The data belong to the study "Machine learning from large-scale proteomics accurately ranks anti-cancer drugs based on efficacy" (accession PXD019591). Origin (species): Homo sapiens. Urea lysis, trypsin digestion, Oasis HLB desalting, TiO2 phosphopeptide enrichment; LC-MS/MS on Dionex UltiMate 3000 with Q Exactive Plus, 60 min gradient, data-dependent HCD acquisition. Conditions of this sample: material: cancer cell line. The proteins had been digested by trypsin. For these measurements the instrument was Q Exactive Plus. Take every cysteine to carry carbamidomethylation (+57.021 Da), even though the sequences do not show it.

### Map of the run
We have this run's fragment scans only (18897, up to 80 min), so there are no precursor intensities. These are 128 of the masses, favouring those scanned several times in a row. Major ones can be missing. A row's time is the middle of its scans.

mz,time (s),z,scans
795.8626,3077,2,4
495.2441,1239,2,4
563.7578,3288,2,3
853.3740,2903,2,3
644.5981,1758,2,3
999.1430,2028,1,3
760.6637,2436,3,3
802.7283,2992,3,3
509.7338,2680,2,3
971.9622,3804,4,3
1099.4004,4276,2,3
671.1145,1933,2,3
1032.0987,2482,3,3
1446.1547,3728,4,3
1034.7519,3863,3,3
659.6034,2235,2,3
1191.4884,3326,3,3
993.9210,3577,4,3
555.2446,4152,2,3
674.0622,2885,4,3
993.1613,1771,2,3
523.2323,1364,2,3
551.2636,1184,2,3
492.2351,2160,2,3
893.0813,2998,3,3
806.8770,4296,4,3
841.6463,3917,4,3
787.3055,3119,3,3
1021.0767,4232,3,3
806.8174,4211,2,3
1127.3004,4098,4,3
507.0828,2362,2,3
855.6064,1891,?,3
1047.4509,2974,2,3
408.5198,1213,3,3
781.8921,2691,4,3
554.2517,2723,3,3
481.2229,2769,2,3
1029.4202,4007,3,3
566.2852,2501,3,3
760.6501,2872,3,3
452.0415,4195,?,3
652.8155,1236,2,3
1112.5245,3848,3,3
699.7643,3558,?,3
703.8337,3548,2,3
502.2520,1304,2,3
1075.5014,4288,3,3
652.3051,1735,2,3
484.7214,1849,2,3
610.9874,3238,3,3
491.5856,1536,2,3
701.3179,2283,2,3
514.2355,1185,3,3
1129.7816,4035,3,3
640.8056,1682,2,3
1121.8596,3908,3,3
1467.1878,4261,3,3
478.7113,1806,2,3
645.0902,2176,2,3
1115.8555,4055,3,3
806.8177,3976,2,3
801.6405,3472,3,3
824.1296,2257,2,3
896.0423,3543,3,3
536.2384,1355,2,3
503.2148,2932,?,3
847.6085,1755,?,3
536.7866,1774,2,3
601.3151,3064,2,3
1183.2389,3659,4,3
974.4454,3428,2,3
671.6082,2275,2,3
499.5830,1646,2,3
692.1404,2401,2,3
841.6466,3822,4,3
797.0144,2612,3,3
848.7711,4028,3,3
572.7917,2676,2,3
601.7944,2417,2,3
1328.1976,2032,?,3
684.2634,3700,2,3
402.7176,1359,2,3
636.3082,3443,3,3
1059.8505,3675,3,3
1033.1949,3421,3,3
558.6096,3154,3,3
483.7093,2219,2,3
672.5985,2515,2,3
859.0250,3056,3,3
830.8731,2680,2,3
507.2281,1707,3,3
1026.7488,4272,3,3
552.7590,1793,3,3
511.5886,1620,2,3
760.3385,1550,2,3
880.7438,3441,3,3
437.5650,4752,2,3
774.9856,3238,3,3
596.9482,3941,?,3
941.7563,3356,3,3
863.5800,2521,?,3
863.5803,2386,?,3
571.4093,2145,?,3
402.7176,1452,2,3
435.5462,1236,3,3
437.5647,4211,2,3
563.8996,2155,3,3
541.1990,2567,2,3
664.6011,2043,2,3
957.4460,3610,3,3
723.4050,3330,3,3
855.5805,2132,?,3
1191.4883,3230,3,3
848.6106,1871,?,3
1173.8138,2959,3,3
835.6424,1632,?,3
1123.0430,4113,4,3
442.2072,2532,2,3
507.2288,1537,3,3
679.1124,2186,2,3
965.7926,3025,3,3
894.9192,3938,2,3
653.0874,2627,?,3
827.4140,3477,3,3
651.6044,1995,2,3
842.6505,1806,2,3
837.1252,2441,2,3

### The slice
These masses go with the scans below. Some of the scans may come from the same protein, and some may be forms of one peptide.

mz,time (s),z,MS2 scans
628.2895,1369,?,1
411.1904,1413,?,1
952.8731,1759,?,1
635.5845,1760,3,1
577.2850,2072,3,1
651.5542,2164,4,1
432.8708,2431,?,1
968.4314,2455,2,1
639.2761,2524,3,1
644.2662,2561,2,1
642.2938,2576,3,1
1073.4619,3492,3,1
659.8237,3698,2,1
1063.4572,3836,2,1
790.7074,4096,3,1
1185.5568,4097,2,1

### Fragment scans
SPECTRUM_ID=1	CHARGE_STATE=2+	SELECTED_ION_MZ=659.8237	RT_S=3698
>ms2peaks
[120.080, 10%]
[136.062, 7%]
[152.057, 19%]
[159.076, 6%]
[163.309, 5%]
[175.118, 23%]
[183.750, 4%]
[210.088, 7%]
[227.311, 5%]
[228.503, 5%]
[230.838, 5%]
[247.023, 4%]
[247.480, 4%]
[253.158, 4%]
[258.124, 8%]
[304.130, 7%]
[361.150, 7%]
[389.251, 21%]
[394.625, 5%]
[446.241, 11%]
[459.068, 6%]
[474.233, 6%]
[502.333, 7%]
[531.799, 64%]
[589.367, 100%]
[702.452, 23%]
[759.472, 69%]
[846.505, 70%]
Interpretation: ASS[+79.9663]FSGISILTR
Chance of being right: 95%
Also possible: AS[+79.9663]SFSGISILTR [5%]
Interpreted peaks for the leading candidate:
589.367: y5
846.505: y8
759.472: y7
531.799: y10-H3PO4++
702.452: y6
175.118: y1
389.251: y3
120.080: F immonium
502.333: y4
159.076: b2

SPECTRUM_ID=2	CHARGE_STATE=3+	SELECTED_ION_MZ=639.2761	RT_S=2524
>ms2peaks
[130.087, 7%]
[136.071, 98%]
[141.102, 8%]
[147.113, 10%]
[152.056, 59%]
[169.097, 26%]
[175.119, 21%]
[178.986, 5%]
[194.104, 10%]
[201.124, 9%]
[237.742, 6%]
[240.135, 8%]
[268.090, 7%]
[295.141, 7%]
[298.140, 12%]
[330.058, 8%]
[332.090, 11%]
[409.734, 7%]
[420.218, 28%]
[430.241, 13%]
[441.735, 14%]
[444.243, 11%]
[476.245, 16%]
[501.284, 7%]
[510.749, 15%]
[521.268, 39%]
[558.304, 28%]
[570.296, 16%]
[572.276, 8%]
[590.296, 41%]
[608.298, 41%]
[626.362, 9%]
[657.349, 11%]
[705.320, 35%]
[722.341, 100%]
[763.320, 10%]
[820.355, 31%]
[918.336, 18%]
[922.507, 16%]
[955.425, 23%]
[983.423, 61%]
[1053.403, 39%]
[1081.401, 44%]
Interpretation: [-17.0265]-QS[+79.9663]LTHGSSGYINSTGSTR
Chance of being right: 35%
Also possible: [-17.0265]-QSLT[+79.9663]HGSSGYINSTGSTR [25%]; [-17.0265]-QSLTHGS[+79.9663]SGYINSTGSTR [25%]; [-17.0265]-QSLTHGSS[+79.9663]GYINSTGSTR [5%]
Interpreted peaks for the leading candidate:
722.341: y7
983.423: b10-H3PO4
1081.401: b10
590.296: y6-H2O
608.298: y6
1053.403: a10
521.268: y5
705.320: y7-NH3
820.355: b9-H3PO4
420.218: y4
175.119: y1
918.336: b9
295.141: b6-H3PO4++

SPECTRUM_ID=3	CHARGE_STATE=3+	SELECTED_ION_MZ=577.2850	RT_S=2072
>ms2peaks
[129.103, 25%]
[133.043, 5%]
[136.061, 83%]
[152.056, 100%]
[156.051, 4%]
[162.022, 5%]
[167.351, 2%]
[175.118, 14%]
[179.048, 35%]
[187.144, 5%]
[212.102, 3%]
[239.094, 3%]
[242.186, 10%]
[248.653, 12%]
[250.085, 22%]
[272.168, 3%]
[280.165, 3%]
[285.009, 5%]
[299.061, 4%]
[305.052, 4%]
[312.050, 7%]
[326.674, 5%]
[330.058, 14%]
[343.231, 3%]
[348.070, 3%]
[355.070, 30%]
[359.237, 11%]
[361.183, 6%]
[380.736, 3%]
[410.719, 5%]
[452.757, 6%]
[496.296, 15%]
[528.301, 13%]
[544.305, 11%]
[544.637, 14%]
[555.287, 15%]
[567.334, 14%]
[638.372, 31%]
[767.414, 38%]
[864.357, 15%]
Interpretation: TLRDS[+79.9663]PNVEAAHLAR
Chance of being right: 90%
Also possible: T[+79.9663]LRDSPNVEAAHLAR [5%]
Interpreted peaks for the leading candidate:
767.414: y7
638.372: y6
555.287: b5-H3PO4
864.357: b7
496.296: y4
175.118: y1
567.334: y5
248.653: y4++
359.237: y3
326.674: b6-H3PO4++
187.144: a2

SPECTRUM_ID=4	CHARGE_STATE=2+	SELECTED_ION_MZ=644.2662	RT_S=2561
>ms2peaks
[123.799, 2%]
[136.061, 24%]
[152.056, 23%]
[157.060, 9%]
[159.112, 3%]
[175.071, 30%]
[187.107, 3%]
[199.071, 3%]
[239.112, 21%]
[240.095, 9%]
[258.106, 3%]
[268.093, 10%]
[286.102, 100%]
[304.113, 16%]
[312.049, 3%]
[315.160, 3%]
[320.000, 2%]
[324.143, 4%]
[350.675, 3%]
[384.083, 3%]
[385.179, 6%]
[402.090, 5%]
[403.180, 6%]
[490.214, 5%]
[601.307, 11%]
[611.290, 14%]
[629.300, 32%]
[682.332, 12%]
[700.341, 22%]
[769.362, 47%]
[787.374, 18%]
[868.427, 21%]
Interpretation: HTFSGVASVESS[+79.9663]
Chance of being right: 90%
Also possible: HTFSGVASVES[+79.9663]S [10%]
Interpreted peaks for the leading candidate:
769.362: b8-H2O
629.300: b6
175.071: y2-H3PO4
700.341: b7
868.427: b9-H2O
239.112: b2
787.374: b8
304.113: y3-H3PO4
611.290: b6-H2O
682.332: b7-H2O
601.307: a6
403.180: y4-H3PO4
385.179: b8-H2O++
402.090: y3
490.214: y5-H3PO4
187.107: internal-SV
159.112: internal-SV-CO
384.083: y3-H2O
315.160: b6++
350.675: b7++

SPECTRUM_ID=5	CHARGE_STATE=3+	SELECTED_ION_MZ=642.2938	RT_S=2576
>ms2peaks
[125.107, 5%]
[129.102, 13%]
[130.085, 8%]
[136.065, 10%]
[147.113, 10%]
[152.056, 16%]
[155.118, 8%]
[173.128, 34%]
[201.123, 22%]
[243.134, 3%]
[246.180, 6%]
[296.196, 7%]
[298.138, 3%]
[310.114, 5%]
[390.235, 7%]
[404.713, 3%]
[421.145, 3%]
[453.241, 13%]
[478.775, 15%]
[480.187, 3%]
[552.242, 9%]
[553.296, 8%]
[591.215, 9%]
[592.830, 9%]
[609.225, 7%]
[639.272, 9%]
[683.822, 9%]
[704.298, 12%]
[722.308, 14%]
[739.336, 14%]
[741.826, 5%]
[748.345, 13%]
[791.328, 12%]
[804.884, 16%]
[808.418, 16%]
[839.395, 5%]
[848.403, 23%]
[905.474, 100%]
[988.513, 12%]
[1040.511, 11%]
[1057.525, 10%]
Interpretation: LSLEGDHST[+79.9663]PPSAYGSVK
Chance of being right: 90%
Also possible: LSLEGDHS[+79.9663]TPPSAYGSVK [10%]
Interpreted peaks for the leading candidate:
905.474: y9
173.128: a2
201.123: b2
808.418: y8
129.102: y1-H2O
453.241: y9++
704.298: y13-H2O++
988.513: y10-H3PO4
147.113: y1
553.296: y5
130.085: y1-NH3
390.235: y4
296.196: b3-H2O
246.180: y2
310.114: internal-GDH
839.395: b8
741.826: y14++
404.713: y8++
243.134: internal-LE

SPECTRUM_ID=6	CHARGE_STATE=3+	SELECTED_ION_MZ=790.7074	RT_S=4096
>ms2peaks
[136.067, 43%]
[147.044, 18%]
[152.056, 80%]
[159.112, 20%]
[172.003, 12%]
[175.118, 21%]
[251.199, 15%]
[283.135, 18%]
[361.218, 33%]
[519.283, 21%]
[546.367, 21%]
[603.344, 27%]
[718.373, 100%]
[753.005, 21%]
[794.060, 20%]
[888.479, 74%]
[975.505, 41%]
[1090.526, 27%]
Interpretation: S[+79.9663]VNVSLTQEELDSGLDELSVR
Chance of being right: 65%
Also possible: SVNVS[+79.9663]LTQEELDSGLDELSVR [15%]; SVNVSLT[+79.9663]QEELDSGLDELSVR [10%]
Interpreted peaks for the leading candidate:
718.373: y6
888.479: y8
975.505: y9
361.218: y3
1090.526: y10
603.344: y5
175.118: y1

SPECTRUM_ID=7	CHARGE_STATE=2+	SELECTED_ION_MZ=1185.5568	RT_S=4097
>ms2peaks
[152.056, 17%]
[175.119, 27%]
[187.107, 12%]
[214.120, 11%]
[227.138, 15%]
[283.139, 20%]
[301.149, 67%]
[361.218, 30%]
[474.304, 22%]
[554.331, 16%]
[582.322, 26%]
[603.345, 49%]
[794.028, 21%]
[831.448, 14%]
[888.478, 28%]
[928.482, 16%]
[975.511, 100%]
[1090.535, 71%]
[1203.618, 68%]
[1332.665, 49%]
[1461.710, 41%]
Interpretation: SVNVS[+79.9663]LTQEELDSGLDELSVR
Chance of being right: 85%
Also possible: SVNVSLT[+79.9663]QEELDSGLDELSVR [10%]
Interpreted peaks for the leading candidate:
975.511: y9
1090.535: y10
1203.618: y11
301.149: b3
1332.665: y12
603.345: y5
1461.710: y13
361.218: y3
888.478: y8
175.119: y1
582.322: b6-H3PO4
474.304: y4
283.139: b3-H2O
831.448: y7
187.107: b2
214.120: internal-VN

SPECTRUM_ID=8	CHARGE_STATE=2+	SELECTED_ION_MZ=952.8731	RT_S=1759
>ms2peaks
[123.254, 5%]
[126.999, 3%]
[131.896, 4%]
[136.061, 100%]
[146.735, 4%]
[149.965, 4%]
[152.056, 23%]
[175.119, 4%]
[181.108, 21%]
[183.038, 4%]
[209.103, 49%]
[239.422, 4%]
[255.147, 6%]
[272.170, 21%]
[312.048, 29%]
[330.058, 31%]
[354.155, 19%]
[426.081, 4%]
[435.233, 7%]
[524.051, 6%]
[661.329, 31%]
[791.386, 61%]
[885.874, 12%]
Interpretation: HAYEGSSSGNSS[+79.9663]PEYPR
Chance of being right: 55%
Also possible: HAYEGSS[+79.9663]SGNSSPEYPR [10%]; HAYEGSSS[+79.9663]GNSSPEYPR [10%]; HAYEGSSSGNS[+79.9663]SPEYPR [10%]
Interpreted peaks for the leading candidate:
209.103: b2
661.329: y5
181.108: a2
272.170: y2
354.155: b3-H2O
435.233: y3
255.147: y2-NH3
175.119: y1

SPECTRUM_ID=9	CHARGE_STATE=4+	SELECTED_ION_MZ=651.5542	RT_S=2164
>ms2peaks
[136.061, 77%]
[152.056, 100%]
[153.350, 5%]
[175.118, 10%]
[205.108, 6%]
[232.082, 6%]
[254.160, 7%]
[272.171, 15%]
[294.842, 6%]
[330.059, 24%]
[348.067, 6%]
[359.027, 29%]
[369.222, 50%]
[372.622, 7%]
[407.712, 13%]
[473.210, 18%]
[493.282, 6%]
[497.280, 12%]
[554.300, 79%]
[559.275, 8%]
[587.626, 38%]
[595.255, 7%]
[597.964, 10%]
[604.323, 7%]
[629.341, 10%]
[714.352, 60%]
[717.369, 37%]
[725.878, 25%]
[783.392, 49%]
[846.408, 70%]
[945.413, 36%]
Interpretation: RPSGTGTGPEDGRPS[+79.9663]LGSPYGQPPR
Chance of being right: 70%
Also possible: RPSGTGTGPEDGRPSLGS[+79.9663]PYGQPPR [20%]
Interpreted peaks for the leading candidate:
554.300: y5
846.408: b18-H3PO4++
714.352: b8
369.222: y3
783.392: y15-H3PO4++
717.369: y6
945.413: y17++
725.878: y14-H3PO4++
272.171: y2
407.712: y7++
497.280: y4
175.118: y1
254.160: b2

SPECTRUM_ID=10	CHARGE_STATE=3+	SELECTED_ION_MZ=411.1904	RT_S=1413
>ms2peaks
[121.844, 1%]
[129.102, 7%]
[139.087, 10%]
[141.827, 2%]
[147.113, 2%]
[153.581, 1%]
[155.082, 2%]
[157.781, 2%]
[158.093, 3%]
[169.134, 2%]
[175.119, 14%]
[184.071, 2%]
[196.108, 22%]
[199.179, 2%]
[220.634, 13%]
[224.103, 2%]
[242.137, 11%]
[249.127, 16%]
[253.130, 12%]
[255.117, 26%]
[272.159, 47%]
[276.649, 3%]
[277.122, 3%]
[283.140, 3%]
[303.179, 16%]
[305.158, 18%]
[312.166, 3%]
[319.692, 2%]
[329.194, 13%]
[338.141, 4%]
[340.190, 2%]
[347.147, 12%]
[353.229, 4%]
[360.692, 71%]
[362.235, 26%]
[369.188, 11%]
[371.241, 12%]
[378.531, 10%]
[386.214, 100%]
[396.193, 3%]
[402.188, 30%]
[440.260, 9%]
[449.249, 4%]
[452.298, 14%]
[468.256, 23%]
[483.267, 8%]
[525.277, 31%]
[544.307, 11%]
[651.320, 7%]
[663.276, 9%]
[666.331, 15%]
Interpretation: DRPVGGS[+79.9663]PGGPR
Chance of being right: 99%
Interpreted peaks:
386.214: y4
525.277: b5
468.256: b4
305.158: y7-H3PO4++
666.331: y8-H3PO4
175.119: y1
329.194: y3
242.137: y5++
369.188: b3
378.531: prec-H3PO4+++
440.260: a4
483.267: y5
651.320: b7-H3PO4
353.229: internal-RPV
158.093: y1-NH3
283.140: b6-NH3++
276.649: y6-H3PO4++
312.166: y3-NH3
155.082: internal-PG

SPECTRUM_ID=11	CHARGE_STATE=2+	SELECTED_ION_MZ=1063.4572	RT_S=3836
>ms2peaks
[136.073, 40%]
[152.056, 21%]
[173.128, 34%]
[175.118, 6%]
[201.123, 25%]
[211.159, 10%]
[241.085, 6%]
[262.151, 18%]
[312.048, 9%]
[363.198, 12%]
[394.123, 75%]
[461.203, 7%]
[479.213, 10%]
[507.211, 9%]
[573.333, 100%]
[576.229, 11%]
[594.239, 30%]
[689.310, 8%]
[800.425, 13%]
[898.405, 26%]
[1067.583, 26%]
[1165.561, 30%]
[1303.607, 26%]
Interpretation: SIYDDISS[+79.9663]PGLGST[+79.9663]PLTSR
Chance of being right: 65%
Also possible: SIYDDISS[+79.9663]PGLGS[+79.9663]TPLTSR [15%]; SIYDDIS[+79.9663]SPGLGST[+79.9663]PLTSR [10%]
Interpreted peaks for the leading candidate:
573.333: y5
394.123: internal-YDD
136.073: Y immonium
173.128: a2
594.239: b5
1165.561: y11
898.405: y8
1067.583: y11-H3PO4
201.123: b2
262.151: y2
800.425: y8-H3PO4
363.198: y3
576.229: b5-H2O
479.213: b4
507.211: internal-IYDD
689.310: b6-H2O
461.203: b4-H2O
175.118: y1

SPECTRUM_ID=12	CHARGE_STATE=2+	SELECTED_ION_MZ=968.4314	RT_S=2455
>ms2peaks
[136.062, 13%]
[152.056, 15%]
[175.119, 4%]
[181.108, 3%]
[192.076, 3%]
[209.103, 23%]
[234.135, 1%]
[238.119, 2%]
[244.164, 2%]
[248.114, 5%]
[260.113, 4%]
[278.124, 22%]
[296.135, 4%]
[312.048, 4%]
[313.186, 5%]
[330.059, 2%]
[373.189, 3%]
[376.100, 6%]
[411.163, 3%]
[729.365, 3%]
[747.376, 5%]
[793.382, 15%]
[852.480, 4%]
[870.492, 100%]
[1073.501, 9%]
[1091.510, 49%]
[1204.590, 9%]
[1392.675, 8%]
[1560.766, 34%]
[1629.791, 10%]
Interpretation: AHS[+79.9663]PASTLPNSPGSTFER
Chance of being right: 90%
Interpreted peaks:
1091.510: y10
1560.766: y15
209.103: b2
278.124: b3-H3PO4
793.382: y7
1629.791: y16-H3PO4
1204.590: y11
1073.501: y10-H2O
1392.675: y13
376.100: b3
747.376: b8-H3PO4
175.119: y1
181.108: a2

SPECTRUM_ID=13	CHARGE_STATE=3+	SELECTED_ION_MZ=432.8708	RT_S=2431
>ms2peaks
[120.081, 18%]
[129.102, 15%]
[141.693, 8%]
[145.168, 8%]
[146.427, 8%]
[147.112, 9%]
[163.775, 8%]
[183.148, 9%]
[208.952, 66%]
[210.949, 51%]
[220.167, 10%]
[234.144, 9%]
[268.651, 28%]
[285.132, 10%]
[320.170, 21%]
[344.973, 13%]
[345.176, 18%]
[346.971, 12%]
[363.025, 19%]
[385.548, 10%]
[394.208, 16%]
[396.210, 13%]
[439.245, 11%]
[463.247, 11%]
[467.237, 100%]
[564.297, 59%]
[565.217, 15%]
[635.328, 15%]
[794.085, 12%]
Interpretation: S[+79.9663]LHFPATTQSK
Chance of being right: 99%
Interpreted peaks:
467.237: b4-H3PO4
564.297: y5
320.170: b3-H3PO4
345.176: y3-NH3
120.081: F immonium
635.328: y6
129.102: y1-H2O
565.217: b4
463.247: y4
285.132: internal-HF
234.144: y2
147.112: y1

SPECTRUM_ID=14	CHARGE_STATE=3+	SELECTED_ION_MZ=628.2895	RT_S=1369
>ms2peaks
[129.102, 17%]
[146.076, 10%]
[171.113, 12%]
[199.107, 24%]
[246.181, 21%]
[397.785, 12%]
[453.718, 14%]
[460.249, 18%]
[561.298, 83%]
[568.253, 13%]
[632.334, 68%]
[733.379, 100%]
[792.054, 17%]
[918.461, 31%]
Interpretation: TPASKS[+79.9663]PSEGQTATTSPR
Chance of being right: 60%
Also possible: TPAS[+79.9663]KSPSEGQTATTSPR [15%]; TPASKSPS[+79.9663]EGQTATTSPR [10%]; T[+79.9663]PASKSPSEGQTATTSPR [5%]
Interpreted peaks for the leading candidate:
733.379: y7
561.298: y5
632.334: y6
918.461: y9
199.107: b2
460.249: y4
171.113: a2

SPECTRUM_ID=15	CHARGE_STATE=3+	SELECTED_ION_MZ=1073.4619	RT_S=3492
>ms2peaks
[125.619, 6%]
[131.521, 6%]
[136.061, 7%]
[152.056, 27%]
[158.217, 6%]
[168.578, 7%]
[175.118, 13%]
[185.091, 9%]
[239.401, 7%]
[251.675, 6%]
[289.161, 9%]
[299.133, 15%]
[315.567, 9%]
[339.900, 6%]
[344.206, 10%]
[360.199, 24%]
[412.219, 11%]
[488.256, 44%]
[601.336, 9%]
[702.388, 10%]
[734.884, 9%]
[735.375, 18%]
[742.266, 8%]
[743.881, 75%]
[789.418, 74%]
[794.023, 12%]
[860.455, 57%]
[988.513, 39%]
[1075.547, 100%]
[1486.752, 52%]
Interpretation: SGEDES[+79.9663]QEDVLM[+15.9949]DEAPSNLSQASTLQANR isolated at M+1
Chance of being right: 50%
Also possible: S[+79.9663]GEDESQEDVLM[+15.9949]DEAPSNLSQASTLQANR isolated at M+1 [40%]
Interpreted peaks for the leading candidate:
1075.547: y10
743.881: y14++
789.418: y7
860.455: y8
1486.752: y14
488.256: y4
988.513: y9
360.199: y3
735.375: y14-NH3++
299.133: internal-PSN
175.118: y1
412.219: internal-PSNL
702.388: y6
601.336: y5
289.161: y2
185.091: internal-PS

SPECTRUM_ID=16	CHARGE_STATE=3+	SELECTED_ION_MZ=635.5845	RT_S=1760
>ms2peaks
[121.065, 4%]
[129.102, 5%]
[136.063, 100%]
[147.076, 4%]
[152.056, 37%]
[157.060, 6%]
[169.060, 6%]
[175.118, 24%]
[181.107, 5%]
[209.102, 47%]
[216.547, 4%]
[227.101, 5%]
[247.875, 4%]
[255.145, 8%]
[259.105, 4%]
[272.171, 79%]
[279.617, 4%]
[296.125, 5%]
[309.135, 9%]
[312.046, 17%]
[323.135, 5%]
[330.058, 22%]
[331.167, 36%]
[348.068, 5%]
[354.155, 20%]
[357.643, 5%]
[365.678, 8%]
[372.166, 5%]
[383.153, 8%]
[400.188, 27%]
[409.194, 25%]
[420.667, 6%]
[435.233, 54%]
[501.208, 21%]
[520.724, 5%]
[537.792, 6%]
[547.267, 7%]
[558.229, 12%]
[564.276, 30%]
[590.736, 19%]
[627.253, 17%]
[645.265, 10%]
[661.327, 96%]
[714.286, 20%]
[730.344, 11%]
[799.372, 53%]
Interpretation: HAYEGSSSGNSS[+79.9663]PEYPR
Chance of being right: 95%
Interpreted peaks:
661.327: y5
272.171: y2
435.233: y3
209.102: b2
331.167: y5++
564.276: y4
409.194: y7-H3PO4++
175.118: y1
501.208: b4
354.155: b3-H2O
714.286: b7-H2O
627.253: b6-H2O
558.229: b5
730.344: y6-H3PO4
645.265: b6
255.145: y2-NH3
365.678: y6-H3PO4++
357.643: b7-H2O++
372.166: b3
227.101: internal-PE
181.107: a2
323.135: b6++
279.617: b5++
259.105: internal-SGN

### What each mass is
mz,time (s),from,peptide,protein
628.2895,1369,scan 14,TPASKS[+79.9663]PSEGQTATTSPR (site uncertain),APC
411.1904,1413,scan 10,DRPVGGS[+79.9663]PGGPR,ZNRF2
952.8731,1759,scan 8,HAYEGSSSGNSS[+79.9663]PEYPR (uncertain),"COL17A1, if the peptide is right"
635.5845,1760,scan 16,HAYEGSSSGNSS[+79.9663]PEYPR,COL17A1
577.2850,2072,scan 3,TLRDS[+79.9663]PNVEAAHLAR (site uncertain),TRPS1
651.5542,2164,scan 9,RPSGTGTGPEDGRPS[+79.9663]LGSPYGQPPR (site uncertain),PDLIM4
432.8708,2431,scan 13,S[+79.9663]LHFPATTQSK,EXPH5
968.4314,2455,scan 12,AHS[+79.9663]PASTLPNSPGSTFER,COL17A1
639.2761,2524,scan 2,[-17.0265]-QS[+79.9663]LTHGSSGYINSTGSTR (site uncertain),COL17A1
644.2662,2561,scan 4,HTFSGVASVESS[+79.9663] (site uncertain),"AHSG of Bos taurus, a contaminant"
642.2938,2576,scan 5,LSLEGDHST[+79.9663]PPSAYGSVK (site uncertain),ANXA2 (or a close relative)
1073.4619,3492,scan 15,SGEDES[+79.9663]QEDVLM[+15.9949]DEAPSNLSQASTLQANR isolated at M+1 (site uncertain),HUWE1
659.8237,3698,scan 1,ASS[+79.9663]FSGISILTR (site uncertain),R3HDM2
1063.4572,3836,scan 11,SIYDDISS[+79.9663]PGLGST[+79.9663]PLTSR (site uncertain),NUP35
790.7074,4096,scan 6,S[+79.9663]VNVSLTQEELDSGLDELSVR (site uncertain),PALM2AKAP2
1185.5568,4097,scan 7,SVNVS[+79.9663]LTQEELDSGLDELSVR (site uncertain),PALM2AKAP2

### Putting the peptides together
- Scans 2, 12 and 16: 3 peptides of Collagen alpha-1(XVII) chain (COL17A1, Q9UMD9). These scans cover residues 55-72, 83-100 and 107-123 of its 1497 residues. Scan 8 may belong here too.